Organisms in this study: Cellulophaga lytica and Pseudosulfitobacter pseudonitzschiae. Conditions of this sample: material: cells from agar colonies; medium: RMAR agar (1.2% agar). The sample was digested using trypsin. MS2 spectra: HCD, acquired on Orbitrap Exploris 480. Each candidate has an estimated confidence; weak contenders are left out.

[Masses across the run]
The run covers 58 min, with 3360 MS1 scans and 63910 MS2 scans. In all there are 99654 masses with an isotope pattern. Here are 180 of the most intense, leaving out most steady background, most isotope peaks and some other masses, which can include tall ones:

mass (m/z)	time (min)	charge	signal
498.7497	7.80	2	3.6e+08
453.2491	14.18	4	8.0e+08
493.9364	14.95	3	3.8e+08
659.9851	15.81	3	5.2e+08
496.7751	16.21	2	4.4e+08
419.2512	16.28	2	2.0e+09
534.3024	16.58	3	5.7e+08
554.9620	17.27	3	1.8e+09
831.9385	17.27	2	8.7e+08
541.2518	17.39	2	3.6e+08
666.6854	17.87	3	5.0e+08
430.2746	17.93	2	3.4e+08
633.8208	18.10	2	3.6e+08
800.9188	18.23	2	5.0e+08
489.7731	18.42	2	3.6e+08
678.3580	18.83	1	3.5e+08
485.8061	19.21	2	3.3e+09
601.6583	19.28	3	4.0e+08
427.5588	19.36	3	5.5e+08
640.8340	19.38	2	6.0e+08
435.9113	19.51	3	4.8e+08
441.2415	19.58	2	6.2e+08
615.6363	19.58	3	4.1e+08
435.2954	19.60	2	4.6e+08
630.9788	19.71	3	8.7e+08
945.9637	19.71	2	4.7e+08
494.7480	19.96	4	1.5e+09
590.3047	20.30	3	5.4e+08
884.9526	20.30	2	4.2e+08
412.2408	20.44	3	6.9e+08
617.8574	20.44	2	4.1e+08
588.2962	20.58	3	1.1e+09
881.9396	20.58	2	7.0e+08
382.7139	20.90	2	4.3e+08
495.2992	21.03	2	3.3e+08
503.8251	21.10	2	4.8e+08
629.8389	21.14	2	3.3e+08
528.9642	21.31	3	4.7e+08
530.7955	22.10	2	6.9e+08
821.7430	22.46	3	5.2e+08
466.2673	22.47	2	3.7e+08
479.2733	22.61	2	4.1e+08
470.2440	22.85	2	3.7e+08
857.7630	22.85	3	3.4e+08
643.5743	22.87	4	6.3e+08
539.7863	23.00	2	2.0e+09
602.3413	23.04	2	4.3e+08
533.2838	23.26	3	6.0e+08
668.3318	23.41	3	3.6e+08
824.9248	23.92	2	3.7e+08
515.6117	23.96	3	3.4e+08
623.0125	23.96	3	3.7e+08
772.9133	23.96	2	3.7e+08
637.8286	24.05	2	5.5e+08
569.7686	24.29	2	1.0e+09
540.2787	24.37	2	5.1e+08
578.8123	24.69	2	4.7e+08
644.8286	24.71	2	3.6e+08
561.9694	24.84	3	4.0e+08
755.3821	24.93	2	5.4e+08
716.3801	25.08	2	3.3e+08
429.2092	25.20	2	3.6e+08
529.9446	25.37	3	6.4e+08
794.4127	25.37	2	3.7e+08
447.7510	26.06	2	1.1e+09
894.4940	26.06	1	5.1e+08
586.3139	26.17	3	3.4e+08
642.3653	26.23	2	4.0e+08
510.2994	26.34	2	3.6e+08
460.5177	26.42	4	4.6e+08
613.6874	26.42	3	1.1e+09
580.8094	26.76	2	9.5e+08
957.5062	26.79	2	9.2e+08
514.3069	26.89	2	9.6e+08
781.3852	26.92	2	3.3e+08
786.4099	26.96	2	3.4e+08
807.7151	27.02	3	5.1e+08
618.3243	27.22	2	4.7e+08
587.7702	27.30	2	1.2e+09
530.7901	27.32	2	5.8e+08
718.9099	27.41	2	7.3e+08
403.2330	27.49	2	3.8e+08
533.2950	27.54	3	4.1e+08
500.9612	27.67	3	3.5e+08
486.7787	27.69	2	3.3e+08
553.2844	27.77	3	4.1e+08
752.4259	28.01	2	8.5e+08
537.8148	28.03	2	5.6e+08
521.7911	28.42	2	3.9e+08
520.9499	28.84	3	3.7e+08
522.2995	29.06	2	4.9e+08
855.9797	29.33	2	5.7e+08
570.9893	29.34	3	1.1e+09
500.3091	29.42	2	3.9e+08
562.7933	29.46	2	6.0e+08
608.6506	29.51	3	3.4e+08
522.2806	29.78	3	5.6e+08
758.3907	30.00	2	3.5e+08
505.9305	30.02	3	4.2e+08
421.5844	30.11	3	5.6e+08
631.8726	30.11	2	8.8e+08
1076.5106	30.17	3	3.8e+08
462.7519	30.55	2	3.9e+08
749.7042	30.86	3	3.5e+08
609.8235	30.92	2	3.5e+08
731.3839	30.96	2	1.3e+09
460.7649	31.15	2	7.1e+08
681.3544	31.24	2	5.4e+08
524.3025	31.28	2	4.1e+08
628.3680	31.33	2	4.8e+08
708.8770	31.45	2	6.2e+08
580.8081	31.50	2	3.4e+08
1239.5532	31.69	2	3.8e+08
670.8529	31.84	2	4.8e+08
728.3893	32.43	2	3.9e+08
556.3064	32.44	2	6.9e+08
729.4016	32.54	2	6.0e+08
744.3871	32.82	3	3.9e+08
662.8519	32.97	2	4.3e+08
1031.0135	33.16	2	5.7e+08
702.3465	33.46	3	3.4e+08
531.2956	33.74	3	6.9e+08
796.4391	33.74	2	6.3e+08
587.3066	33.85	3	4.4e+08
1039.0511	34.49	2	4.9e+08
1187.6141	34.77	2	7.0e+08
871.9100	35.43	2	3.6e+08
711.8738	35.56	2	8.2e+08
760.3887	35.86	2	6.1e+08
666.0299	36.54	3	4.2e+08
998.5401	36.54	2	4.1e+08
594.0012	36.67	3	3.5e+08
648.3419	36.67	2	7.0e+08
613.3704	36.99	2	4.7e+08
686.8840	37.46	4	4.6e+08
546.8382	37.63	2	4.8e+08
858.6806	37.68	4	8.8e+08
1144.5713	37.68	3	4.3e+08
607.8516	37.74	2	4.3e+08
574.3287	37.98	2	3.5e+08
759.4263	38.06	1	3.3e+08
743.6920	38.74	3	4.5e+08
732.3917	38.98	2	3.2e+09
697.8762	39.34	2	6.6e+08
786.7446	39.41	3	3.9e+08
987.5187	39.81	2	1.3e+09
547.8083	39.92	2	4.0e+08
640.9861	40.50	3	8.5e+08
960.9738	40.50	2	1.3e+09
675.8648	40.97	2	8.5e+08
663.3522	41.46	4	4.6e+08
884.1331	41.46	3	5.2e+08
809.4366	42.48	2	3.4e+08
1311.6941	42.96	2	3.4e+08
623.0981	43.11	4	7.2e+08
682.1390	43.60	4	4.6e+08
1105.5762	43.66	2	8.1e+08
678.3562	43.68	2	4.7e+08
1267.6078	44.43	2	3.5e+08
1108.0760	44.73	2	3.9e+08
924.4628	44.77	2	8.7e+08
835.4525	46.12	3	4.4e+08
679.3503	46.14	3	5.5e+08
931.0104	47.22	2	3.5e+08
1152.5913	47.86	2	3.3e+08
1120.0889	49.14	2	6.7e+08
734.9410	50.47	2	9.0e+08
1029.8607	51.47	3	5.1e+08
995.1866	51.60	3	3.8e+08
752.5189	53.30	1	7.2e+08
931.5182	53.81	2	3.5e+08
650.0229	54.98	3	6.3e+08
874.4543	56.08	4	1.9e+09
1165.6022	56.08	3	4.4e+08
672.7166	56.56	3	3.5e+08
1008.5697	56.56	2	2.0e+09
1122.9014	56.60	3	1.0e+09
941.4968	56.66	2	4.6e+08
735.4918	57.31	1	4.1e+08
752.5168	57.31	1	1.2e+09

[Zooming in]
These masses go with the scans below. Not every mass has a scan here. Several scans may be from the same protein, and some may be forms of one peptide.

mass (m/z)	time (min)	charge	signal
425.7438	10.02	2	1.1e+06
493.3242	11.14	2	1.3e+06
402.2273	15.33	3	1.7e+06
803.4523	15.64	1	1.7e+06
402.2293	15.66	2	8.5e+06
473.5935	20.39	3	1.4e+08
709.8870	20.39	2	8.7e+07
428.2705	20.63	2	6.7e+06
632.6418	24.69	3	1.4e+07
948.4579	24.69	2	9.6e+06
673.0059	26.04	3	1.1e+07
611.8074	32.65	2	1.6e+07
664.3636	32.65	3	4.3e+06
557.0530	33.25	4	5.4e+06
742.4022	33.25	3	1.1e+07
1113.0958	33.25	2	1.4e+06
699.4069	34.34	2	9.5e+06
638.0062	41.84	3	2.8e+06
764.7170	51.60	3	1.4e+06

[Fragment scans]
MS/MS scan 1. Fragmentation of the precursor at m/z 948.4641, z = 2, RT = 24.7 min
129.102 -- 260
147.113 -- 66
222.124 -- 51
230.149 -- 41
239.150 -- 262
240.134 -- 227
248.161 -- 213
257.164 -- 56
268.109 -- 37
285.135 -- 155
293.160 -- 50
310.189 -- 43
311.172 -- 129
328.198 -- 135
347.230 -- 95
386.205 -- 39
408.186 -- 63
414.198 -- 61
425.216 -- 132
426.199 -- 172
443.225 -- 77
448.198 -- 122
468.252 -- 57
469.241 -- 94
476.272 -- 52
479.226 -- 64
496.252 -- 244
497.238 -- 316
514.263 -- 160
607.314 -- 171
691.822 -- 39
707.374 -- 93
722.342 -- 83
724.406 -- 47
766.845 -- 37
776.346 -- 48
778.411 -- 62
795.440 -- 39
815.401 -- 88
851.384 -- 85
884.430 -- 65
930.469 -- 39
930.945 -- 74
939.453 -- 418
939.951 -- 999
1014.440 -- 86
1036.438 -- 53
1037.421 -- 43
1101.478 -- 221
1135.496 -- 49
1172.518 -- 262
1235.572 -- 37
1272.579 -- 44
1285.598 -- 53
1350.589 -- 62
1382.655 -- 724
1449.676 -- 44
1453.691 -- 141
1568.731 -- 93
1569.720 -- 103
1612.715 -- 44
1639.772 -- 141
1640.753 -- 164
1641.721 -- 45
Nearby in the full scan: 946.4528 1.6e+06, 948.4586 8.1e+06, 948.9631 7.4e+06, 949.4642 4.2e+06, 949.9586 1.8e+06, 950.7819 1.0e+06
Matches:
1) QKADAPIASYEDMQ(+0.98)VTK [0.90]
Ion assignments:
129.102 -- 260 y1-H2O
147.113 -- 66 y1
222.124 -- 51 none
230.149 -- 41 y2-H2O
239.150 -- 262 b2-H2O
240.134 -- 227 b2-NH3
248.161 -- 213 y2
257.164 -- 56 b2
268.109 -- 37 none
285.135 -- 155 none
293.160 -- 50 none
310.189 -- 43 b3-H2O
311.172 -- 129 b3-NH3
328.198 -- 135 b3
347.230 -- 95 y3
386.205 -- 39 internal-KADA
408.186 -- 63 none
414.198 -- 61 none
425.216 -- 132 b4-H2O
426.199 -- 172 b4-NH3
443.225 -- 77 b4
448.198 -- 122 none
468.252 -- 57 none
469.241 -- 94 none
476.272 -- 52 y4
479.226 -- 64 none
496.252 -- 244 b5-H2O
497.238 -- 316 b5-NH3
514.263 -- 160 b5
607.314 -- 171 y5
691.822 -- 39 none
707.374 -- 93 b7-NH3
722.342 -- 83 y6
724.406 -- 47 b7
766.845 -- 37 none
776.346 -- 48 y14-NH3++
778.411 -- 62 b8-NH3
795.440 -- 39 b8
815.401 -- 88 none
851.384 -- 85 y7
884.430 -- 65 y16++
930.469 -- 39 none
930.945 -- 74 none
939.453 -- 418 parent-H2O++
939.951 -- 999 parent-NH3++
1014.440 -- 86 y8
1036.438 -- 53 none
1037.421 -- 43 none
1101.478 -- 221 y9
1135.496 -- 49 none
1172.518 -- 262 y10
1235.572 -- 37 none
1272.579 -- 44 b12-NH3
1285.598 -- 53 y11
1350.589 -- 62 none
1382.655 -- 724 y12
1449.676 -- 44 none
1453.691 -- 141 y13
1568.731 -- 93 y14
1569.720 -- 103 none
1612.715 -- 44 none
1639.772 -- 141 none
1640.753 -- 164 none
1641.721 -- 45 none

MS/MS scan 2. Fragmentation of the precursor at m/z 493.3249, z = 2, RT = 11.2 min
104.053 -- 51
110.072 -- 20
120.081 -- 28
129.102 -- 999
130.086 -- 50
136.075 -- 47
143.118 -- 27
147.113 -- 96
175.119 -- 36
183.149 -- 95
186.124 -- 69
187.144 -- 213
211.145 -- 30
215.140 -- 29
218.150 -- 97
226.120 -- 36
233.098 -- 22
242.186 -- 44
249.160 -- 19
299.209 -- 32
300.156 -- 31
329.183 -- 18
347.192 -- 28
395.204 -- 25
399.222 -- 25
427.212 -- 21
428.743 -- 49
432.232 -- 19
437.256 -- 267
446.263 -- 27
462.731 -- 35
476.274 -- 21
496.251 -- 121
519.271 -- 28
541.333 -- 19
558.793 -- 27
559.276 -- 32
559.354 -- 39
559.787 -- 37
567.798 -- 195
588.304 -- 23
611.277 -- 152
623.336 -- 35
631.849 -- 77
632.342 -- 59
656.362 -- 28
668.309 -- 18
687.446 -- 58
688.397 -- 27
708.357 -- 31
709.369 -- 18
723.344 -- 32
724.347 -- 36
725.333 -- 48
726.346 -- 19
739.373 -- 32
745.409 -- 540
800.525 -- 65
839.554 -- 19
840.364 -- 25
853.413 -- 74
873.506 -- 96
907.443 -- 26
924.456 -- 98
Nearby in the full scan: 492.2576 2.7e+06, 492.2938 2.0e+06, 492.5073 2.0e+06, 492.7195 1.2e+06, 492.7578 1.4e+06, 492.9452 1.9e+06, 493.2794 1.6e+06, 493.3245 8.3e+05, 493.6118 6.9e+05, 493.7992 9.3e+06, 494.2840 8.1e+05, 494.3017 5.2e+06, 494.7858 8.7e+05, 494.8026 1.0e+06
Matches:
1) GKIKVELAK [0.90]
Ion assignments:
104.053 -- 51 none
110.072 -- 20 none
120.081 -- 28 none
129.102 -- 999 y1-H2O
130.086 -- 50 y1-NH3
136.075 -- 47 none
143.118 -- 27 none
147.113 -- 96 y1
175.119 -- 36 none
183.149 -- 95 none
186.124 -- 69 b2
187.144 -- 213 none
211.145 -- 30 none
215.140 -- 29 none
218.150 -- 97 y2
226.120 -- 36 none
233.098 -- 22 none
242.186 -- 44 none
249.160 -- 19 none
299.209 -- 32 b3
300.156 -- 31 none
329.183 -- 18 none
347.192 -- 28 none
395.204 -- 25 none
399.222 -- 25 none
427.212 -- 21 none
428.743 -- 49 none
432.232 -- 19 none
437.256 -- 267 none
446.263 -- 27 none
462.731 -- 35 none
476.274 -- 21 none
496.251 -- 121 none
519.271 -- 28 none
541.333 -- 19 y5-H2O
558.793 -- 27 none
559.276 -- 32 none
559.354 -- 39 none
559.787 -- 37 none
567.798 -- 195 none
588.304 -- 23 none
611.277 -- 152 none
623.336 -- 35 none
631.849 -- 77 none
632.342 -- 59 none
656.362 -- 28 none
668.309 -- 18 none
687.446 -- 58 y6
688.397 -- 27 none
708.357 -- 31 none
709.369 -- 18 none
723.344 -- 32 none
724.347 -- 36 none
725.333 -- 48 none
726.346 -- 19 none
739.373 -- 32 none
745.409 -- 540 none
800.525 -- 65 y7
839.554 -- 19 none
840.364 -- 25 none
853.413 -- 74 none
873.506 -- 96 none
907.443 -- 26 none
924.456 -- 98 none
Likely interfering peptide: IKGELVEAK (2+, m/z 493.80): b2 242.19, y3 347.19, y4 446.26, y7 745.41, y8 873.51

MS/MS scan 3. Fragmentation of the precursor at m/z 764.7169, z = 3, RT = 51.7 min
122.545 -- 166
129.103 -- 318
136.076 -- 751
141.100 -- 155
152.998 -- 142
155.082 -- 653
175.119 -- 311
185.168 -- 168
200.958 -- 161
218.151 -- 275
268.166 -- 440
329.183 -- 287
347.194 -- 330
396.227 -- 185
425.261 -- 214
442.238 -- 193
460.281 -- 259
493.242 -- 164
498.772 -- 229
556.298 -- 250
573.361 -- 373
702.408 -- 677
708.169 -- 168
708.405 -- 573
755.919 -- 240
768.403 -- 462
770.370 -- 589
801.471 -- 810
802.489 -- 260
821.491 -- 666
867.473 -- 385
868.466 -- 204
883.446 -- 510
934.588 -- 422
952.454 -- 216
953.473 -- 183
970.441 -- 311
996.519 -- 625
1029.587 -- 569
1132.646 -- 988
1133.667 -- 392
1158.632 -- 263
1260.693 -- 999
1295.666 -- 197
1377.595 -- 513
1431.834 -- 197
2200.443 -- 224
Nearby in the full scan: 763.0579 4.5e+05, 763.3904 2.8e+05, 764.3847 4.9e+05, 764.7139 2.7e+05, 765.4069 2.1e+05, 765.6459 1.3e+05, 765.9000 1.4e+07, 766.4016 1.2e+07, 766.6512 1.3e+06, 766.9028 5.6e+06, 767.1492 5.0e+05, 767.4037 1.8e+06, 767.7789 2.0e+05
Matches:
1) KYDFDTLSYEDIVELIEAK selected as M+1 [0.99]
Ion assignments:
122.545 -- 166 none
129.103 -- 318 y1-H2O
136.076 -- 751 Imm-Y
141.100 -- 155 none
152.998 -- 142 none
155.082 -- 653 none
175.119 -- 311 none
185.168 -- 168 none
200.958 -- 161 none
218.151 -- 275 y2
268.166 -- 440 none
329.183 -- 287 y3-H2O
347.194 -- 330 y3
396.227 -- 185 none
425.261 -- 214 none
442.238 -- 193 none
460.281 -- 259 y4
493.242 -- 164 none
498.772 -- 229 none
556.298 -- 250 none
573.361 -- 373 y5
702.408 -- 677 y6
708.169 -- 168 none
708.405 -- 573 none
755.919 -- 240 none
768.403 -- 462 none
770.370 -- 589 none
801.471 -- 810 y7
802.489 -- 260 none
821.491 -- 666 none
867.473 -- 385 none
868.466 -- 204 none
883.446 -- 510 none
934.588 -- 422 none
952.454 -- 216 b8-H2O
953.473 -- 183 none
970.441 -- 311 none
996.519 -- 625 none
1029.587 -- 569 y9
1132.646 -- 988 none
1133.667 -- 392 none
1158.632 -- 263 y10
1260.693 -- 999 none
1295.666 -- 197 none
1377.595 -- 513 b11
1431.834 -- 197 none
2200.443 -- 224 none

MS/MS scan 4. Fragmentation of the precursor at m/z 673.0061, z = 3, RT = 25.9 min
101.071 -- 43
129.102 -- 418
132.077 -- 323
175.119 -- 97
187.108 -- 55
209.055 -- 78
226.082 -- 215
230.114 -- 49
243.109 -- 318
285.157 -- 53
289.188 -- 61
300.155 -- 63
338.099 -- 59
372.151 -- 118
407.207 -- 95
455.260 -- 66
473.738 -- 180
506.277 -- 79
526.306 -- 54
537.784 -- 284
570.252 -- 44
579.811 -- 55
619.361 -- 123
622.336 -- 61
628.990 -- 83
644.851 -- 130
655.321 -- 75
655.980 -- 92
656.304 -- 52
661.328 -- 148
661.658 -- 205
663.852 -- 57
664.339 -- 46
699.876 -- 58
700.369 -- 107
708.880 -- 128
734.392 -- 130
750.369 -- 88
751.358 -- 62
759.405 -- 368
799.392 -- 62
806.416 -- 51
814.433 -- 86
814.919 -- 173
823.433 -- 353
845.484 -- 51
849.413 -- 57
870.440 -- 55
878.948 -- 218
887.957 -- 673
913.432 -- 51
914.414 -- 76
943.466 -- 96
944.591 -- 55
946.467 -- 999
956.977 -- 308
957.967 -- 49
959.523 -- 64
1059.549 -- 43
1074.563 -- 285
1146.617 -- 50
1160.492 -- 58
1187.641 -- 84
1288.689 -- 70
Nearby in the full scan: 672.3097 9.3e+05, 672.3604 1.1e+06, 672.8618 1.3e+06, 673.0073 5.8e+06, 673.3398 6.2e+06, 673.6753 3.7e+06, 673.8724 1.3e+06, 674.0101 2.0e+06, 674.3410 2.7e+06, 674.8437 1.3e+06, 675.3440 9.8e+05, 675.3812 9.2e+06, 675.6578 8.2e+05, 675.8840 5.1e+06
Matches:
1) NQEQTQTIKPDDLVTMR [0.99]
Ion assignments:
101.071 -- 43 Imm-Q
129.102 -- 418 none
132.077 -- 323 none
175.119 -- 97 y1
187.108 -- 55 none
209.055 -- 78 none
226.082 -- 215 b2-NH3
230.114 -- 49 internal-QT
243.109 -- 318 b2
285.157 -- 53 none
289.188 -- 61 none
300.155 -- 63 none
338.099 -- 59 none
372.151 -- 118 b3
407.207 -- 95 y3
455.260 -- 66 none
473.738 -- 180 y8++
506.277 -- 79 y4
526.306 -- 54 none
537.784 -- 284 y9++
570.252 -- 44 none
579.811 -- 55 none
619.361 -- 123 y5
622.336 -- 61 none
628.990 -- 83 none
644.851 -- 130 y11++
655.321 -- 75 none
655.980 -- 92 none
656.304 -- 52 none
661.328 -- 148 none
661.658 -- 205 none
663.852 -- 57 none
664.339 -- 46 none
699.876 -- 58 y12-H2O++
700.369 -- 107 y12-NH3++
708.880 -- 128 y12++
734.392 -- 130 y6
750.369 -- 88 none
751.358 -- 62 none
759.405 -- 368 y13++
799.392 -- 62 none
806.416 -- 51 none
814.433 -- 86 y14-H2O++
814.919 -- 173 y14-NH3++
823.433 -- 353 y14++
845.484 -- 51 none
849.413 -- 57 y7
870.440 -- 55 none
878.948 -- 218 y15-H2O++
887.957 -- 673 y15++
913.432 -- 51 b16-NH3++
914.414 -- 76 none
943.466 -- 96 none
944.591 -- 55 none
946.467 -- 999 y8
956.977 -- 308 none
957.967 -- 49 none
959.523 -- 64 none
1059.549 -- 43 none
1074.563 -- 285 y9
1146.617 -- 50 none
1160.492 -- 58 none
1187.641 -- 84 y10
1288.689 -- 70 y11

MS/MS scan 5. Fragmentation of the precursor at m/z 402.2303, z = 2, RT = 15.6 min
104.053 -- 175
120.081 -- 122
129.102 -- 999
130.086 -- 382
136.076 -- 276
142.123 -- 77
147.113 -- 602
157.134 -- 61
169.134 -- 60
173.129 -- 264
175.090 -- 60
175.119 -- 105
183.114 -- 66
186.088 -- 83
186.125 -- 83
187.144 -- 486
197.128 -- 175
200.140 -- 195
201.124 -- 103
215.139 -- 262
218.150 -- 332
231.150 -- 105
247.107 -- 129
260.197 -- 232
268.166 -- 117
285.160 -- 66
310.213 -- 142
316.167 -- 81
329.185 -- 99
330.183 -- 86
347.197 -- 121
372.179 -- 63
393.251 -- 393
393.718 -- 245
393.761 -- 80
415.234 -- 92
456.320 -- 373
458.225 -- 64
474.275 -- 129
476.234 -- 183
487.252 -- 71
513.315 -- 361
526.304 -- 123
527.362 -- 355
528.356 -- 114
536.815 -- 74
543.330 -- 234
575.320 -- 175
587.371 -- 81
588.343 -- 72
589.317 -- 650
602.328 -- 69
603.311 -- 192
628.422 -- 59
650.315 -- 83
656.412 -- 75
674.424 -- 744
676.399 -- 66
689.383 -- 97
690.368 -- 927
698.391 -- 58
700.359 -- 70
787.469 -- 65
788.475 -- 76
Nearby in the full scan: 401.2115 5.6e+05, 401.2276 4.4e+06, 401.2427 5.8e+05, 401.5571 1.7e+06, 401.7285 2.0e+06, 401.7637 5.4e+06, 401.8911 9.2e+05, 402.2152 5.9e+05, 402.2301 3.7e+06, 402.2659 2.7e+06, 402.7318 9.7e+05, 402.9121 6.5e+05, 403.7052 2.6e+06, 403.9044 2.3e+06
Matches:
1) ITLEEAK [0.99]
Ion assignments:
104.053 -- 175 none
120.081 -- 122 none
129.102 -- 999 y1-H2O
130.086 -- 382 y1-NH3
136.076 -- 276 none
142.123 -- 77 none
147.113 -- 602 y1
157.134 -- 61 none
169.134 -- 60 none
173.129 -- 264 none
175.090 -- 60 none
175.119 -- 105 none
183.114 -- 66 none
186.088 -- 83 none
186.125 -- 83 none
187.144 -- 486 a2
197.128 -- 175 b2-H2O
200.140 -- 195 y2-H2O
201.124 -- 103 y2-NH3
215.139 -- 262 b2
218.150 -- 332 y2
231.150 -- 105 none
247.107 -- 129 none
260.197 -- 232 none
268.166 -- 117 none
285.160 -- 66 none
310.213 -- 142 b3-H2O
316.167 -- 81 none
329.185 -- 99 y3-H2O
330.183 -- 86 none
347.197 -- 121 none
372.179 -- 63 internal-LEE
393.251 -- 393 none
393.718 -- 245 parent-NH3++
393.761 -- 80 none
415.234 -- 92 none
456.320 -- 373 none
458.225 -- 64 y4-H2O
474.275 -- 129 none
476.234 -- 183 y4
487.252 -- 71 none
513.315 -- 361 none
526.304 -- 123 none
527.362 -- 355 none
528.356 -- 114 none
536.815 -- 74 none
543.330 -- 234 none
575.320 -- 175 none
587.371 -- 81 none
588.343 -- 72 none
589.317 -- 650 y5
602.328 -- 69 none
603.311 -- 192 none
628.422 -- 59 none
650.315 -- 83 none
656.412 -- 75 none
674.424 -- 744 none
676.399 -- 66 none
689.383 -- 97 none
690.368 -- 927 y6
698.391 -- 58 none
700.359 -- 70 none
787.469 -- 65 none
788.475 -- 76 none

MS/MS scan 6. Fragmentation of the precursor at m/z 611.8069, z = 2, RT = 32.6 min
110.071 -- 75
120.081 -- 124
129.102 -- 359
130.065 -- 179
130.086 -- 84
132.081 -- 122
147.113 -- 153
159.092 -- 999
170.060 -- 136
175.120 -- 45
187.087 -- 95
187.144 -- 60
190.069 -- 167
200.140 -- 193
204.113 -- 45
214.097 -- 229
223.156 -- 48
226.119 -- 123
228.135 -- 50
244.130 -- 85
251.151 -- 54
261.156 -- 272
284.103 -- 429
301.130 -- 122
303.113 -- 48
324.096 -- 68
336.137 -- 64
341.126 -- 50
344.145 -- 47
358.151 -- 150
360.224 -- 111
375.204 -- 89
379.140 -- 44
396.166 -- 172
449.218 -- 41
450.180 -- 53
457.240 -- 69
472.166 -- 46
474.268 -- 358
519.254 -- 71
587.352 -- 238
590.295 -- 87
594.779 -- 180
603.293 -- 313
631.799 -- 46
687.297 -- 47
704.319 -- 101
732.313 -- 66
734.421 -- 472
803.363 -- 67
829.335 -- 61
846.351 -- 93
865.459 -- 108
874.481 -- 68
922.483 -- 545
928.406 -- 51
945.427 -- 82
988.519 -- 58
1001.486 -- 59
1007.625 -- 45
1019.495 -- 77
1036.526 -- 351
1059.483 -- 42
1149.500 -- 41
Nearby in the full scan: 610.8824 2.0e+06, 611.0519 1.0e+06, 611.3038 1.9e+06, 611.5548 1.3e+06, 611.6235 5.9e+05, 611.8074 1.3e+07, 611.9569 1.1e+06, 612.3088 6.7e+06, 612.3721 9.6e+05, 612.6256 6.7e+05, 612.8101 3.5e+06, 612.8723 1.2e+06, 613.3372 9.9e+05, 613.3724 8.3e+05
Matches:
1) WNGMFINVNK [0.99]
Ion assignments:
110.071 -- 75 none
120.081 -- 124 Imm-F
129.102 -- 359 y1-H2O
130.065 -- 179 none
130.086 -- 84 y1-NH3
132.081 -- 122 none
147.113 -- 153 y1
159.092 -- 999 Imm-W
170.060 -- 136 none
175.120 -- 45 none
187.087 -- 95 none
187.144 -- 60 none
190.069 -- 167 none
200.140 -- 193 internal-IN-CO
204.113 -- 45 none
214.097 -- 229 none
223.156 -- 48 none
226.119 -- 123 none
228.135 -- 50 internal-IN
244.130 -- 85 y2-NH3
251.151 -- 54 none
261.156 -- 272 y2
284.103 -- 429 b2-NH3
301.130 -- 122 b2
303.113 -- 48 internal-NGM
324.096 -- 68 none
336.137 -- 64 internal-GMF
341.126 -- 50 b3-NH3
344.145 -- 47 none
358.151 -- 150 b3
360.224 -- 111 y3
375.204 -- 89 internal-FIN
379.140 -- 44 none
396.166 -- 172 none
449.218 -- 41 none
450.180 -- 53 internal-NGMF
457.240 -- 69 y4-NH3
472.166 -- 46 b4-NH3
474.268 -- 358 y4
519.254 -- 71 none
587.352 -- 238 y5
590.295 -- 87 none
594.779 -- 180 none
603.293 -- 313 parent-NH3++
631.799 -- 46 none
687.297 -- 47 none
704.319 -- 101 none
732.313 -- 66 b6-NH3
734.421 -- 472 y6
803.363 -- 67 none
829.335 -- 61 none
846.351 -- 93 none
865.459 -- 108 y7
874.481 -- 68 none
922.483 -- 545 y8
928.406 -- 51 none
945.427 -- 82 b8-NH3
988.519 -- 58 none
1001.486 -- 59 none
1007.625 -- 45 none
1019.495 -- 77 y9-NH3
1036.526 -- 351 y9
1059.483 -- 42 b9-NH3
1149.500 -- 41 none

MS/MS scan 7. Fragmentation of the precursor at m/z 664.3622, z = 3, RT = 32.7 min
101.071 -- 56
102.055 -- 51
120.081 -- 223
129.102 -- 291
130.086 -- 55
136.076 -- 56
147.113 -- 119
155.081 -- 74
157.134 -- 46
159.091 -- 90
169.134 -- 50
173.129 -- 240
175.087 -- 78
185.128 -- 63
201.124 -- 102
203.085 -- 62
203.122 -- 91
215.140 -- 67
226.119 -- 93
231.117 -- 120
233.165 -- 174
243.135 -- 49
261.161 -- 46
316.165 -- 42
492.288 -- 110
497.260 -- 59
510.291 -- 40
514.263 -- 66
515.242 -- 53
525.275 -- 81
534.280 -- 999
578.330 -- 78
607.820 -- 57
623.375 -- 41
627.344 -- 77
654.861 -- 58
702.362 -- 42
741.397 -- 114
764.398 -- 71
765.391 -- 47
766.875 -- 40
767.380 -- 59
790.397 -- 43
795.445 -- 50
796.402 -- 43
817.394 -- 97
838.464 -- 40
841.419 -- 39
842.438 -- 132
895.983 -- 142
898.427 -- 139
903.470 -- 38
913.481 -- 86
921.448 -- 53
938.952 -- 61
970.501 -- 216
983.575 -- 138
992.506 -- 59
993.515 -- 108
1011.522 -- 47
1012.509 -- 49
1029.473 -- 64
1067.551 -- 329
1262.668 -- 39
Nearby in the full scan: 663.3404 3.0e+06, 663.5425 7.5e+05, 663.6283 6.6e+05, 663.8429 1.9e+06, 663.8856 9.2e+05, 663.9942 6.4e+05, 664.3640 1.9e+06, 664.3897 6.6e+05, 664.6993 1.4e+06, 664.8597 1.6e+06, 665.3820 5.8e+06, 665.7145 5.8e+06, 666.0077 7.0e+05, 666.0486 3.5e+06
Matches:
1) TVDATKITLEEAKAMIEK [0.60]
Ion assignments:
101.071 -- 56 none
102.055 -- 51 Imm-E
120.081 -- 223 none
129.102 -- 291 y1-H2O
130.086 -- 55 y1-NH3
136.076 -- 56 none
147.113 -- 119 y1
155.081 -- 74 none
157.134 -- 46 none
159.091 -- 90 none
169.134 -- 50 none
173.129 -- 240 a2
175.087 -- 78 none
185.128 -- 63 none
201.124 -- 102 b2
203.085 -- 62 none
203.122 -- 91 none
215.140 -- 67 none
226.119 -- 93 none
231.117 -- 120 none
233.165 -- 174 none
243.135 -- 49 none
261.161 -- 46 none
316.165 -- 42 none
492.288 -- 110 none
497.260 -- 59 none
510.291 -- 40 none
514.263 -- 66 none
515.242 -- 53 none
525.275 -- 81 none
534.280 -- 999 none
578.330 -- 78 none
607.820 -- 57 none
623.375 -- 41 none
627.344 -- 77 none
654.861 -- 58 none
702.362 -- 42 none
741.397 -- 114 none
764.398 -- 71 none
765.391 -- 47 none
766.875 -- 40 none
767.380 -- 59 none
790.397 -- 43 none
795.445 -- 50 none
796.402 -- 43 none
817.394 -- 97 none
838.464 -- 40 y15++
841.419 -- 39 none
842.438 -- 132 none
895.983 -- 142 y16++
898.427 -- 139 none
903.470 -- 38 none
913.481 -- 86 none
921.448 -- 53 none
938.952 -- 61 none
970.501 -- 216 none
983.575 -- 138 none
992.506 -- 59 none
993.515 -- 108 none
1011.522 -- 47 none
1012.509 -- 49 none
1029.473 -- 64 none
1067.551 -- 329 none
1262.668 -- 39 y11

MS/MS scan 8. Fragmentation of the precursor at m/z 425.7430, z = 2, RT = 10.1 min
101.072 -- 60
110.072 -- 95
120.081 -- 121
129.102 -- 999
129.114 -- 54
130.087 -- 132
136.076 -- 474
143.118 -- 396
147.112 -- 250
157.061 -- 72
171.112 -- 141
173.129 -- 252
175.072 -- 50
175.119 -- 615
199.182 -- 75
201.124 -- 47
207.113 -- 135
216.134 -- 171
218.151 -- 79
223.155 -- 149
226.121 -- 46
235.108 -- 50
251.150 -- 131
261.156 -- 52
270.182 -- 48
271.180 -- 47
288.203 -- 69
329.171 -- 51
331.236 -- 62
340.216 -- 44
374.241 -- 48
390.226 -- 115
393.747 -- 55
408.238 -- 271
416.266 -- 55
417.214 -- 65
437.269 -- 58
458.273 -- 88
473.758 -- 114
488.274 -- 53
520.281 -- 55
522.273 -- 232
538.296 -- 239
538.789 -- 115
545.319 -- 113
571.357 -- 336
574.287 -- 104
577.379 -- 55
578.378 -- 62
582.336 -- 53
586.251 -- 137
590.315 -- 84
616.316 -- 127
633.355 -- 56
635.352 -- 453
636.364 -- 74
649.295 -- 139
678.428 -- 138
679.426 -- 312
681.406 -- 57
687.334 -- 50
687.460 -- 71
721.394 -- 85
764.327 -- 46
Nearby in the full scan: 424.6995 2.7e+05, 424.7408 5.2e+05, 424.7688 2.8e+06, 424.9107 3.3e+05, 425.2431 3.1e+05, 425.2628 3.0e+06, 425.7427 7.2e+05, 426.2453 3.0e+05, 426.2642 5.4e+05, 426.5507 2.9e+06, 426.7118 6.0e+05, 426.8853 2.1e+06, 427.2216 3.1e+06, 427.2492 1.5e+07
Matches:
1) SKLSM(+15.99)LR [0.45]
Ion assignments:
101.072 -- 60 none
110.072 -- 95 none
120.081 -- 121 none
129.102 -- 999 none
129.114 -- 54 Imm-R
130.087 -- 132 none
136.076 -- 474 none
143.118 -- 396 none
147.112 -- 250 none
157.061 -- 72 none
171.112 -- 141 none
173.129 -- 252 none
175.072 -- 50 none
175.119 -- 615 y1
199.182 -- 75 none
201.124 -- 47 none
207.113 -- 135 none
216.134 -- 171 b2
218.151 -- 79 none
223.155 -- 149 none
226.121 -- 46 none
235.108 -- 50 none
251.150 -- 131 none
261.156 -- 52 none
270.182 -- 48 none
271.180 -- 47 y2-NH3
288.203 -- 69 y2
329.171 -- 51 none
331.236 -- 62 none
340.216 -- 44 none
374.241 -- 48 none
390.226 -- 115 none
393.747 -- 55 parent-CH4SO++
408.238 -- 271 none
416.266 -- 55 none
417.214 -- 65 none
437.269 -- 58 none
458.273 -- 88 y4-CH4SO
473.758 -- 114 none
488.274 -- 53 none
520.281 -- 55 none
522.273 -- 232 y4
538.296 -- 239 none
538.789 -- 115 none
545.319 -- 113 none
571.357 -- 336 y5-CH4SO
574.287 -- 104 none
577.379 -- 55 none
578.378 -- 62 none
582.336 -- 53 none
586.251 -- 137 none
590.315 -- 84 none
616.316 -- 127 none
633.355 -- 56 none
635.352 -- 453 y5
636.364 -- 74 none
649.295 -- 139 none
678.428 -- 138 none
679.426 -- 312 none
681.406 -- 57 none
687.334 -- 50 none
687.460 -- 71 none
721.394 -- 85 none
764.327 -- 46 none
Likely interfering peptide: GLVAHNIK (2+, m/z 426.26): y1 147.11, b2 171.11, b3 270.18, y3 374.24, y5 582.34, y6 681.41

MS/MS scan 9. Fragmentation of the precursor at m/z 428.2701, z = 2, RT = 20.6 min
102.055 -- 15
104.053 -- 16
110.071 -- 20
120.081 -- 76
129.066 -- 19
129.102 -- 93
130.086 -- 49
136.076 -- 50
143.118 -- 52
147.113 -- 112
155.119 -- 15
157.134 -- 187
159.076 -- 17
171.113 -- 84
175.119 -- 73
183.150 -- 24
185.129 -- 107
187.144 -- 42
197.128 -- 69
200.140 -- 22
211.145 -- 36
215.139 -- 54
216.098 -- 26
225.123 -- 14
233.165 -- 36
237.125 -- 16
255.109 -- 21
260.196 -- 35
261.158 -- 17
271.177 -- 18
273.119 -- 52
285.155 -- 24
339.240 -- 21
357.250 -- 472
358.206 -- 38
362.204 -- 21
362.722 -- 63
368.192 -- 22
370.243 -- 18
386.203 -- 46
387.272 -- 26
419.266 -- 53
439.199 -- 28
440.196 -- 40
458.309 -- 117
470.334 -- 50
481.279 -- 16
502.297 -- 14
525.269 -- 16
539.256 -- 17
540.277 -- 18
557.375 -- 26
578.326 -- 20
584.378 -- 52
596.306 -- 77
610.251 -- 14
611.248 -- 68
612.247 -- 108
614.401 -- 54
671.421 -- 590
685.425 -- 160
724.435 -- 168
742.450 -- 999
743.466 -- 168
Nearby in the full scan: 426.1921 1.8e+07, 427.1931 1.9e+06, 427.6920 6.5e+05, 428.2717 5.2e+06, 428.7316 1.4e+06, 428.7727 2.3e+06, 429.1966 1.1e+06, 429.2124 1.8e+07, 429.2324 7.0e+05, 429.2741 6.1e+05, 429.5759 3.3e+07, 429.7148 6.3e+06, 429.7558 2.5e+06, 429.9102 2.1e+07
Matches:
1) IGTNIPLK [0.99]
Ion assignments:
102.055 -- 15 none
104.053 -- 16 none
110.071 -- 20 none
120.081 -- 76 none
129.066 -- 19 none
129.102 -- 93 y1-H2O
130.086 -- 49 y1-NH3
136.076 -- 50 none
143.118 -- 52 a2
147.113 -- 112 y1
155.119 -- 15 none
157.134 -- 187 none
159.076 -- 17 internal-GT
171.113 -- 84 b2
175.119 -- 73 none
183.150 -- 24 internal-IP-CO
185.129 -- 107 none
187.144 -- 42 none
197.128 -- 69 none
200.140 -- 22 none
211.145 -- 36 internal-IP
215.139 -- 54 none
216.098 -- 26 internal-TN
225.123 -- 14 none
233.165 -- 36 none
237.125 -- 16 none
255.109 -- 21 internal-GTN-H2O
260.196 -- 35 y2
261.158 -- 17 none
271.177 -- 18 none
273.119 -- 52 internal-GTN
285.155 -- 24 none
339.240 -- 21 y3-H2O
357.250 -- 472 y3
358.206 -- 38 a4
362.204 -- 21 none
362.722 -- 63 y7-H2O++
368.192 -- 22 b4-H2O
370.243 -- 18 none
386.203 -- 46 b4
387.272 -- 26 none
419.266 -- 53 parent-H2O++
439.199 -- 28 none
440.196 -- 40 none
458.309 -- 117 none
470.334 -- 50 y4
481.279 -- 16 b5-H2O
502.297 -- 14 none
525.269 -- 16 none
539.256 -- 17 none
540.277 -- 18 none
557.375 -- 26 none
578.326 -- 20 b6-H2O
584.378 -- 52 y5
596.306 -- 77 none
610.251 -- 14 none
611.248 -- 68 none
612.247 -- 108 none
614.401 -- 54 none
671.421 -- 590 none
685.425 -- 160 y6
724.435 -- 168 y7-H2O
742.450 -- 999 y7
743.466 -- 168 none

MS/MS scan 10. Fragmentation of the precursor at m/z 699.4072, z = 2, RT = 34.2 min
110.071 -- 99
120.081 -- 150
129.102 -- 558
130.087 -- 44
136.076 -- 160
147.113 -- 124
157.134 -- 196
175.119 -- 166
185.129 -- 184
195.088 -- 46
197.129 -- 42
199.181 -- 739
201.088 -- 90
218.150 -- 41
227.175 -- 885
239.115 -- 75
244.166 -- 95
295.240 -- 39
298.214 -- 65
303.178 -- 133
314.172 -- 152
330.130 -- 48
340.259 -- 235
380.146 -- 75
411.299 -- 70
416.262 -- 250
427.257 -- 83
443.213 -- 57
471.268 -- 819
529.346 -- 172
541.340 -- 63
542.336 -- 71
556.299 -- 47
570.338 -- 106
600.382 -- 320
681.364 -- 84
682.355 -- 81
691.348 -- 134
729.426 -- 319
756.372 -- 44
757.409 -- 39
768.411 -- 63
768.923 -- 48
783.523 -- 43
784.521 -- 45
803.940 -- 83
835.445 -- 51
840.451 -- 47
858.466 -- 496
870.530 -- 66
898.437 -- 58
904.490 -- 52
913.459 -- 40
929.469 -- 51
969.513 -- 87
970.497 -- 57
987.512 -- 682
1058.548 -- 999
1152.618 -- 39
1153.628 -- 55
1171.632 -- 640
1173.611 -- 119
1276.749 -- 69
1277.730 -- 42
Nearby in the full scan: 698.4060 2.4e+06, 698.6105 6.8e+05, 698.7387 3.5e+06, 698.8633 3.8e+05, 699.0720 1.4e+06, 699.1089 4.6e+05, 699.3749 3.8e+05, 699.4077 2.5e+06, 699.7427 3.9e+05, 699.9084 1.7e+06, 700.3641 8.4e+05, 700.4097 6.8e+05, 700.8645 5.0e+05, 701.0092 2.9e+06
Matches:
1) LLLAEEEAIIQR [0.99]
Ion assignments:
110.071 -- 99 none
120.081 -- 150 none
129.102 -- 558 none
130.087 -- 44 none
136.076 -- 160 none
147.113 -- 124 none
157.134 -- 196 internal-LA-CO
175.119 -- 166 y1
185.129 -- 184 internal-LA
195.088 -- 46 none
197.129 -- 42 none
199.181 -- 739 a2
201.088 -- 90 internal-AE
218.150 -- 41 none
227.175 -- 885 b2
239.115 -- 75 none
244.166 -- 95 none
295.240 -- 39 none
298.214 -- 65 internal-LLA
303.178 -- 133 y2
314.172 -- 152 internal-LAE
330.130 -- 48 internal-AEE
340.259 -- 235 b3
380.146 -- 75 none
411.299 -- 70 b4
416.262 -- 250 y3
427.257 -- 83 internal-LLAE
443.213 -- 57 internal-LAEE
471.268 -- 819 none
529.346 -- 172 y4
541.340 -- 63 none
542.336 -- 71 none
556.299 -- 47 none
570.338 -- 106 none
600.382 -- 320 y5
681.364 -- 84 none
682.355 -- 81 none
691.348 -- 134 none
729.426 -- 319 y6
756.372 -- 44 none
757.409 -- 39 none
768.411 -- 63 none
768.923 -- 48 none
783.523 -- 43 none
784.521 -- 45 none
803.940 -- 83 none
835.445 -- 51 none
840.451 -- 47 y7-H2O
858.466 -- 496 y7
870.530 -- 66 none
898.437 -- 58 none
904.490 -- 52 none
913.459 -- 40 none
929.469 -- 51 none
969.513 -- 87 none
970.497 -- 57 none
987.512 -- 682 y8
1058.548 -- 999 y9
1152.618 -- 39 none
1153.628 -- 55 y10-H2O
1171.632 -- 640 y10
1173.611 -- 119 none
1276.749 -- 69 none
1277.730 -- 42 none

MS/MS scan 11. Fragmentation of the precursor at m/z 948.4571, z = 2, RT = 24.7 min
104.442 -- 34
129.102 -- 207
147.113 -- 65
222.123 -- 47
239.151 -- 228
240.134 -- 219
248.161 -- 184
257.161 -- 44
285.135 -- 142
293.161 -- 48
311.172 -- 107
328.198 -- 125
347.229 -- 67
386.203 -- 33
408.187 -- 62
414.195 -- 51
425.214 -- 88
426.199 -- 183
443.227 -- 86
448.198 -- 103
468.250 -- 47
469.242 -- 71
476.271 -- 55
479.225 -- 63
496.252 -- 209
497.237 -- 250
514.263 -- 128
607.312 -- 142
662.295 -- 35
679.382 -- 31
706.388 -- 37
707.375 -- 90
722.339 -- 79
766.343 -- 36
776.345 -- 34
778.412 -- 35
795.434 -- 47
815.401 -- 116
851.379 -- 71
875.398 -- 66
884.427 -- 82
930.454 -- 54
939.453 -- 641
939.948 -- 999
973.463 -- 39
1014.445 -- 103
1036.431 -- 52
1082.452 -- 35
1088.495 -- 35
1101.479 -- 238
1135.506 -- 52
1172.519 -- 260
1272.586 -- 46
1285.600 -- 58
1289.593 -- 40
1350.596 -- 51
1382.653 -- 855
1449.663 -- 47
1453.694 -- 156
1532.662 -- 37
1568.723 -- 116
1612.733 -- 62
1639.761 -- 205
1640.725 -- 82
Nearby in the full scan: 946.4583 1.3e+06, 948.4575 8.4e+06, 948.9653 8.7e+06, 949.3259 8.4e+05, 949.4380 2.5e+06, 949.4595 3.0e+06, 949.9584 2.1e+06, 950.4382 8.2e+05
Same precursor as scan 1 and at about the same time. The peaks in common include scan 1's y8, y9, y10, y11, y12, y13, y14 and y16++.
Matches:
1) QKADAPIASYEDMQ(+0.98)VTK [0.99]
Ion assignments:
104.442 -- 34 none
129.102 -- 207 y1-H2O
147.113 -- 65 y1
222.123 -- 47 none
239.151 -- 228 b2-H2O
240.134 -- 219 b2-NH3
248.161 -- 184 y2
257.161 -- 44 b2
285.135 -- 142 none
293.161 -- 48 none
311.172 -- 107 b3-NH3
328.198 -- 125 b3
347.229 -- 67 y3
386.203 -- 33 internal-KADA
408.187 -- 62 none
414.195 -- 51 none
425.214 -- 88 b4-H2O
426.199 -- 183 b4-NH3
443.227 -- 86 b4
448.198 -- 103 none
468.250 -- 47 none
469.242 -- 71 none
476.271 -- 55 y4
479.225 -- 63 none
496.252 -- 209 b5-H2O
497.237 -- 250 b5-NH3
514.263 -- 128 b5
607.312 -- 142 y5
662.295 -- 35 none
679.382 -- 31 none
706.388 -- 37 b7-H2O
707.375 -- 90 b7-NH3
722.339 -- 79 y6
766.343 -- 36 b14-H2O++
776.345 -- 34 y14-NH3++
778.412 -- 35 b8-NH3
795.434 -- 47 b8
815.401 -- 116 none
851.379 -- 71 y7
875.398 -- 66 b16++
884.427 -- 82 y16++
930.454 -- 54 none
939.453 -- 641 parent-H2O++
939.948 -- 999 parent-NH3++
973.463 -- 39 none
1014.445 -- 103 y8
1036.431 -- 52 none
1082.452 -- 35 none
1088.495 -- 35 none
1101.479 -- 238 y9
1135.506 -- 52 none
1172.519 -- 260 y10
1272.586 -- 46 b12-NH3
1285.600 -- 58 y11
1289.593 -- 40 b12
1350.596 -- 51 none
1382.653 -- 855 y12
1449.663 -- 47 none
1453.694 -- 156 y13
1532.662 -- 37 b14-NH3
1568.723 -- 116 y14
1612.733 -- 62 none
1639.761 -- 205 y15
1640.725 -- 82 none

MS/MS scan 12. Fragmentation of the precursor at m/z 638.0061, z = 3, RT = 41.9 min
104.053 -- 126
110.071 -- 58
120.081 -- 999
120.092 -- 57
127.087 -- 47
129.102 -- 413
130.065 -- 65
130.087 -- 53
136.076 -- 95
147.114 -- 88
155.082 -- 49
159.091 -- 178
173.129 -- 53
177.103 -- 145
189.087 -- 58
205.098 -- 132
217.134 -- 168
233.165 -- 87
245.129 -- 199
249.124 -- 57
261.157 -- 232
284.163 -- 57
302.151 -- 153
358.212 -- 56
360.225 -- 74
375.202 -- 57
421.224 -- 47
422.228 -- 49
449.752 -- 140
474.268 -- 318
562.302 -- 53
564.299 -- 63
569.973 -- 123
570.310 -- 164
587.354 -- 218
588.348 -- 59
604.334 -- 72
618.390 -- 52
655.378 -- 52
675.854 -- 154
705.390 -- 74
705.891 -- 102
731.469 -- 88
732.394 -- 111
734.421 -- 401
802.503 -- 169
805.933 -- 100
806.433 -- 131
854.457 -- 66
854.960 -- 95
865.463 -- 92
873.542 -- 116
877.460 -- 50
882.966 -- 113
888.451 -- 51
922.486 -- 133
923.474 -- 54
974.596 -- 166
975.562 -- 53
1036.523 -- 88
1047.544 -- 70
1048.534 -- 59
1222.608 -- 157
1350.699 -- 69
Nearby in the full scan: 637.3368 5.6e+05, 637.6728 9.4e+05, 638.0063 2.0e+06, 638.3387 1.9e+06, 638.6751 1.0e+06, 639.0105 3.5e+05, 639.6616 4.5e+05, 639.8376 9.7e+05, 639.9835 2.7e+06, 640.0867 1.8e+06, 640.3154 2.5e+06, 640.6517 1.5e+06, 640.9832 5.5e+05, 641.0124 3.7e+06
Against scan 6, this peptide measures about 689.40 Da heavier. Shared peaks include that scan's y2, y3, y4, y5, y6, y7, y8 and y9. Moved by the same mass: scan 6's b3 to 1047.54 (b9 here).
Matches:
1) FGPFIKWNGMFINVNK [0.99]
Ion assignments:
104.053 -- 126 Imm-M
110.071 -- 58 none
120.081 -- 999 Imm-F
120.092 -- 57 none
127.087 -- 47 internal-GP-CO
129.102 -- 413 y1-H2O
130.065 -- 65 none
130.087 -- 53 y1-NH3
136.076 -- 95 none
147.114 -- 88 y1
155.082 -- 49 internal-GP
159.091 -- 178 Imm-W
173.129 -- 53 none
177.103 -- 145 a2
189.087 -- 58 none
205.098 -- 132 b2
217.134 -- 168 internal-PF-CO
233.165 -- 87 none
245.129 -- 199 internal-PF
249.124 -- 57 none
261.157 -- 232 y2
284.163 -- 57 none
302.151 -- 153 b3
358.212 -- 56 internal-PFI
360.225 -- 74 y3
375.202 -- 57 internal-FIN
421.224 -- 47 none
422.228 -- 49 none
449.752 -- 140 none
474.268 -- 318 y4
562.302 -- 53 b5
564.299 -- 63 none
569.973 -- 123 y14+++
570.310 -- 164 y14+++ 13C
587.354 -- 218 y5
588.348 -- 59 none
604.334 -- 72 none
618.390 -- 52 none
655.378 -- 52 none
675.854 -- 154 y11++
705.390 -- 74 none
705.891 -- 102 none
731.469 -- 88 none
732.394 -- 111 y12++
734.421 -- 401 y6
802.503 -- 169 none
805.933 -- 100 y13++
806.433 -- 131 y13++ 13C
854.457 -- 66 y14++
854.960 -- 95 y14++ 13C
865.463 -- 92 y7
873.542 -- 116 none
877.460 -- 50 none
882.966 -- 113 y15++
888.451 -- 51 none
922.486 -- 133 y8
923.474 -- 54 none
974.596 -- 166 none
975.562 -- 53 none
1036.523 -- 88 y9
1047.544 -- 70 b9
1048.534 -- 59 none
1222.608 -- 157 y10
1350.699 -- 69 y11

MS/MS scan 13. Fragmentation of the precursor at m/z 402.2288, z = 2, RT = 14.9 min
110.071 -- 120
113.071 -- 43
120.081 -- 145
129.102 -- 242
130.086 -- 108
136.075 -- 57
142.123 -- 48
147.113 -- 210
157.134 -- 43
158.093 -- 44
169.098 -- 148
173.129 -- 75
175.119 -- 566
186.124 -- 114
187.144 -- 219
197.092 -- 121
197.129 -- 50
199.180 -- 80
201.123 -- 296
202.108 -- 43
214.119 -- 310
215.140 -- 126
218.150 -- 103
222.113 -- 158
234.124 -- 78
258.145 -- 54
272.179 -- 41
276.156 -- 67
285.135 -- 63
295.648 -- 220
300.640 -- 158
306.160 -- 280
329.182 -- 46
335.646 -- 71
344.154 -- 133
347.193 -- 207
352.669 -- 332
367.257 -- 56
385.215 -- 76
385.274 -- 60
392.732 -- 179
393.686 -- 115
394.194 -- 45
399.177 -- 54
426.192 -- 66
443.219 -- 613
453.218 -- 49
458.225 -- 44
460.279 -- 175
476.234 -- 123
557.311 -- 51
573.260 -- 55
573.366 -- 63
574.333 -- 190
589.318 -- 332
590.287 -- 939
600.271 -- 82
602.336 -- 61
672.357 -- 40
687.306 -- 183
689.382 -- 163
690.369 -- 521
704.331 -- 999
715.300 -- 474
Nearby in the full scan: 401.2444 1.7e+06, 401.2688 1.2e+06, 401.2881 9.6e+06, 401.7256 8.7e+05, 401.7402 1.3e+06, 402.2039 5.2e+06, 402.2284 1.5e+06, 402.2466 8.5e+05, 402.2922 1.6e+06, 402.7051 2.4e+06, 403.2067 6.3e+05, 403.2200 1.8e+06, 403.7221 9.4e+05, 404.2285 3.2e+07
Same precursor as scan 5. Shared peaks include that scan's b2, y1, y2, y4, y5 and y6.
Matches:
1) ITLEEAK [0.99]
Ion assignments:
110.071 -- 120 none
113.071 -- 43 none
120.081 -- 145 none
129.102 -- 242 y1-H2O
130.086 -- 108 y1-NH3
136.075 -- 57 none
142.123 -- 48 none
147.113 -- 210 y1
157.134 -- 43 none
158.093 -- 44 none
169.098 -- 148 none
173.129 -- 75 none
175.119 -- 566 none
186.124 -- 114 none
187.144 -- 219 a2
197.092 -- 121 none
197.129 -- 50 b2-H2O
199.180 -- 80 none
201.123 -- 296 y2-NH3
202.108 -- 43 none
214.119 -- 310 none
215.140 -- 126 b2
218.150 -- 103 y2
222.113 -- 158 none
234.124 -- 78 none
258.145 -- 54 none
272.179 -- 41 none
276.156 -- 67 none
285.135 -- 63 none
295.648 -- 220 none
300.640 -- 158 none
306.160 -- 280 none
329.182 -- 46 y3-H2O
335.646 -- 71 none
344.154 -- 133 none
347.193 -- 207 y3
352.669 -- 332 none
367.257 -- 56 none
385.215 -- 76 none
385.274 -- 60 none
392.732 -- 179 none
393.686 -- 115 none
394.194 -- 45 none
399.177 -- 54 none
426.192 -- 66 none
443.219 -- 613 none
453.218 -- 49 none
458.225 -- 44 y4-H2O
460.279 -- 175 none
476.234 -- 123 y4
557.311 -- 51 none
573.260 -- 55 none
573.366 -- 63 none
574.333 -- 190 none
589.318 -- 332 y5
590.287 -- 939 none
600.271 -- 82 none
602.336 -- 61 none
672.357 -- 40 y6-H2O
687.306 -- 183 none
689.382 -- 163 none
690.369 -- 521 y6
704.331 -- 999 none
715.300 -- 474 none

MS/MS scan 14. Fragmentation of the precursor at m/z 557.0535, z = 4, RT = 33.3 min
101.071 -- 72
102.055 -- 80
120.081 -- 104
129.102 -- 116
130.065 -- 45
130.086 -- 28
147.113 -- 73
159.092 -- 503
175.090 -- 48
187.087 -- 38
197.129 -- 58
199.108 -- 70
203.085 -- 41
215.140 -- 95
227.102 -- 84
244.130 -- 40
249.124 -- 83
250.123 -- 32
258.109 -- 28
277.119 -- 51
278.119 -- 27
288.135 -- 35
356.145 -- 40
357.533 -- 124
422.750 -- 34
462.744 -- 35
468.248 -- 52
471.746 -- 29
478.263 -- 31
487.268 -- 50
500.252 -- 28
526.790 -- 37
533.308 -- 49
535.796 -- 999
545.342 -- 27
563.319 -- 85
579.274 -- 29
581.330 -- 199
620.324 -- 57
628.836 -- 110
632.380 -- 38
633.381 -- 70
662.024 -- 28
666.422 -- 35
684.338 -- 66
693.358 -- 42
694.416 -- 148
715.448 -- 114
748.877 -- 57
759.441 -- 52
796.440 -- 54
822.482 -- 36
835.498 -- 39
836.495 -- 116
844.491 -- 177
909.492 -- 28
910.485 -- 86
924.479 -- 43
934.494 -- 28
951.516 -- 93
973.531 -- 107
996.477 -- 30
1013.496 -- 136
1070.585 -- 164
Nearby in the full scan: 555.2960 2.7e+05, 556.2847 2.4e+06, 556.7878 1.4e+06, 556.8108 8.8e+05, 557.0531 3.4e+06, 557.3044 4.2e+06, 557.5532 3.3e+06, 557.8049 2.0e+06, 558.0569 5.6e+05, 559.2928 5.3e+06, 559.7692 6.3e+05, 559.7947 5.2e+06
Matches:
1) EIDKLIQEWPEEGIRIEK [0.90]
Ion assignments:
101.071 -- 72 Imm-Q
102.055 -- 80 a1
120.081 -- 104 none
129.102 -- 116 y1-H2O
130.065 -- 45 none
130.086 -- 28 y1-NH3
147.113 -- 73 y1
159.092 -- 503 Imm-W
175.090 -- 48 none
187.087 -- 38 none
197.129 -- 58 none
199.108 -- 70 internal-PE-CO
203.085 -- 41 none
215.140 -- 95 a2
227.102 -- 84 internal-PE
244.130 -- 40 internal-DK
249.124 -- 83 none
250.123 -- 32 none
258.109 -- 28 internal-QE
277.119 -- 51 none
278.119 -- 27 none
288.135 -- 35 none
356.145 -- 40 internal-PEE
357.533 -- 124 y9+++
422.750 -- 34 y7++
462.744 -- 35 none
468.248 -- 52 b4-H2O
471.746 -- 29 none
478.263 -- 31 y8-H2O++
487.268 -- 50 y8++
500.252 -- 28 none
526.790 -- 37 y9-H2O++
533.308 -- 49 none
535.796 -- 999 y9++
545.342 -- 27 y4
563.319 -- 85 none
579.274 -- 29 none
581.330 -- 199 b5-H2O
620.324 -- 57 y10-NH3++
628.836 -- 110 y10++
632.380 -- 38 none
633.381 -- 70 none
662.024 -- 28 none
666.422 -- 35 none
684.338 -- 66 none
693.358 -- 42 y11++
694.416 -- 148 b6-H2O
715.448 -- 114 y6
748.877 -- 57 y12-NH3++
759.441 -- 52 none
796.440 -- 54 none
822.482 -- 36 none
835.498 -- 39 none
836.495 -- 116 none
844.491 -- 177 y7
909.492 -- 28 none
910.485 -- 86 none
924.479 -- 43 none
934.494 -- 28 none
951.516 -- 93 b8-H2O
973.531 -- 107 y8
996.477 -- 30 none
1013.496 -- 136 none
1070.585 -- 164 y9

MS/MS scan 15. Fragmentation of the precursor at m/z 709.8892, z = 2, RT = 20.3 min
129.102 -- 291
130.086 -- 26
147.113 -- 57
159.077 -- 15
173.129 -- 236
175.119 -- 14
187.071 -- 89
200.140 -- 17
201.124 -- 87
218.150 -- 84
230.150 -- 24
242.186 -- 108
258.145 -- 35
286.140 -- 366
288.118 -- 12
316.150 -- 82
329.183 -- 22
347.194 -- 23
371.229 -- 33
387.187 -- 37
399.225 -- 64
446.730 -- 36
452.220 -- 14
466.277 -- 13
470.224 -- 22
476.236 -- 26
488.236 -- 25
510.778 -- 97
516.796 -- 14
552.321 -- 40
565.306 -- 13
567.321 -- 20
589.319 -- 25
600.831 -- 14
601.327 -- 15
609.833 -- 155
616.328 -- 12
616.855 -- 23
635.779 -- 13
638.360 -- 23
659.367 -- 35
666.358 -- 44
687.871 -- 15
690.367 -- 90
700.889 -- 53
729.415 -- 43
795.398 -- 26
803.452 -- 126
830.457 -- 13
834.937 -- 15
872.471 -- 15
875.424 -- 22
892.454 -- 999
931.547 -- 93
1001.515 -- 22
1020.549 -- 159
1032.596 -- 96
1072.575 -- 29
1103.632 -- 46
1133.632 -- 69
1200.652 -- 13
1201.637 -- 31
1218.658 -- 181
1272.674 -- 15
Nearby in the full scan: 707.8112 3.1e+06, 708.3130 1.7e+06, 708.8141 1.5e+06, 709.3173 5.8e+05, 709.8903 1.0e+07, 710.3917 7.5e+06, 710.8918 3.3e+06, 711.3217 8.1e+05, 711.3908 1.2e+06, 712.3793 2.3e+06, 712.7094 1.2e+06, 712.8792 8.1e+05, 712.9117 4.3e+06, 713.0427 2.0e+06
Relative to scan 5, this peptide measures about 615.32 Da heavier. Shared peaks include that scan's y1, y2, y4, y5 and y6. Shifted by that mass: scan 5's b2 to 830.46 (b8 here).
Matches:
1) TVDATKITLEEAK [0.99]
Ion assignments:
129.102 -- 291 y1-H2O
130.086 -- 26 y1-NH3
147.113 -- 57 y1
159.077 -- 15 internal-DA-CO
173.129 -- 236 a2
175.119 -- 14 none
187.071 -- 89 internal-DA
200.140 -- 17 y2-H2O
201.124 -- 87 b2
218.150 -- 84 y2
230.150 -- 24 internal-TK
242.186 -- 108 internal-KI
258.145 -- 35 none
286.140 -- 366 internal-VDA
288.118 -- 12 internal-DAT
316.150 -- 82 b3
329.183 -- 22 y3-H2O
347.194 -- 23 y3
371.229 -- 33 none
387.187 -- 37 b4
399.225 -- 64 none
446.730 -- 36 none
452.220 -- 14 none
466.277 -- 13 y8++
470.224 -- 22 b5-H2O
476.236 -- 26 y4
488.236 -- 25 b5
510.778 -- 97 none
516.796 -- 14 y9++
552.321 -- 40 y10++
565.306 -- 13 none
567.321 -- 20 none
589.319 -- 25 y5
600.831 -- 14 y11-H2O++
601.327 -- 15 y11-H2O++ 13C
609.833 -- 155 y11++
616.328 -- 12 b6
616.855 -- 23 none
635.779 -- 13 none
638.360 -- 23 none
659.367 -- 35 y12++
666.358 -- 44 none
687.871 -- 15 none
690.367 -- 90 y6
700.889 -- 53 parent-H2O++
729.415 -- 43 b7
795.398 -- 26 none
803.452 -- 126 y7
830.457 -- 13 b8
834.937 -- 15 none
872.471 -- 15 none
875.424 -- 22 none
892.454 -- 999 none
931.547 -- 93 y8
1001.515 -- 22 none
1020.549 -- 159 none
1032.596 -- 96 y9
1072.575 -- 29 none
1103.632 -- 46 y10
1133.632 -- 69 none
1200.652 -- 13 y11-H2O
1201.637 -- 31 b11
1218.658 -- 181 y11
1272.674 -- 15 b12

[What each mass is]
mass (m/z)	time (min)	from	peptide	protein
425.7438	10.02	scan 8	SKLSM(+15.99)LR (only a guess)	Dihydrolipoyllysine-residue succinyltransferase component of 2-oxoglutarate dehydrogenase complex (F0RC10), if the peptide is right
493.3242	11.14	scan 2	GKIKVELAK	topA
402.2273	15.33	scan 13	ITLEEAK	topA
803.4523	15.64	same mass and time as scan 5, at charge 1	ITLEEAK	topA
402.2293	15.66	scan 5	ITLEEAK	topA
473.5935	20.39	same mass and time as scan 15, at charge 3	TVDATKITLEEAK	topA
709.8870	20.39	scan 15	TVDATKITLEEAK	topA
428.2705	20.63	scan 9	IGTNIPLK	Peptidyl-prolyl cis-trans isomerase (F0RH64)
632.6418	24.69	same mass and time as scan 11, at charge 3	QKADAPIASYEDMQ(+0.98)VTK	topA
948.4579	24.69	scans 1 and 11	QKADAPIASYEDMQ(+0.98)VTK	topA
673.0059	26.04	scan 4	NQEQTQTIKPDDLVTMR	Peptidyl-prolyl cis-trans isomerase (F0RH64)
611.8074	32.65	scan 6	WNGMFINVNK	topA
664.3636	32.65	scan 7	TVDATKITLEEAKAMIEK (uncertain)	topA, if the peptide is right
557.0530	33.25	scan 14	EIDKLIQEWPEEGIRIEK	topA
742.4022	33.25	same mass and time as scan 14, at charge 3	EIDKLIQEWPEEGIRIEK	topA
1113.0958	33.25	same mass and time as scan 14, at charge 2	EIDKLIQEWPEEGIRIEK	topA
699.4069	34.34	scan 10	LLLAEEEAIIQR	Peptidyl-prolyl cis-trans isomerase (F0RH64)
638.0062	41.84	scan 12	FGPFIKWNGMFINVNK	topA
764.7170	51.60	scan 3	KYDFDTLSYEDIVELIEAK selected as M+1	topA

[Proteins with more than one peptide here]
- Scans 1, 2, 3, 5, 6, 11, 12, 13, 14 and 15: 8 peptides of DNA topoisomerase 1 (topA, F0RCB6). These scans cover residues 700-716, 721-755, 759-776 and 787-808 of its 836 residues. Scan 7 may belong here too.
- Scans 4, 9 and 10: 3 peptides of Peptidyl-prolyl cis-trans isomerase (Celly_0267, F0RH64). These scans cover residues 42-53, 78-94 and 159-166 of its 181 residues.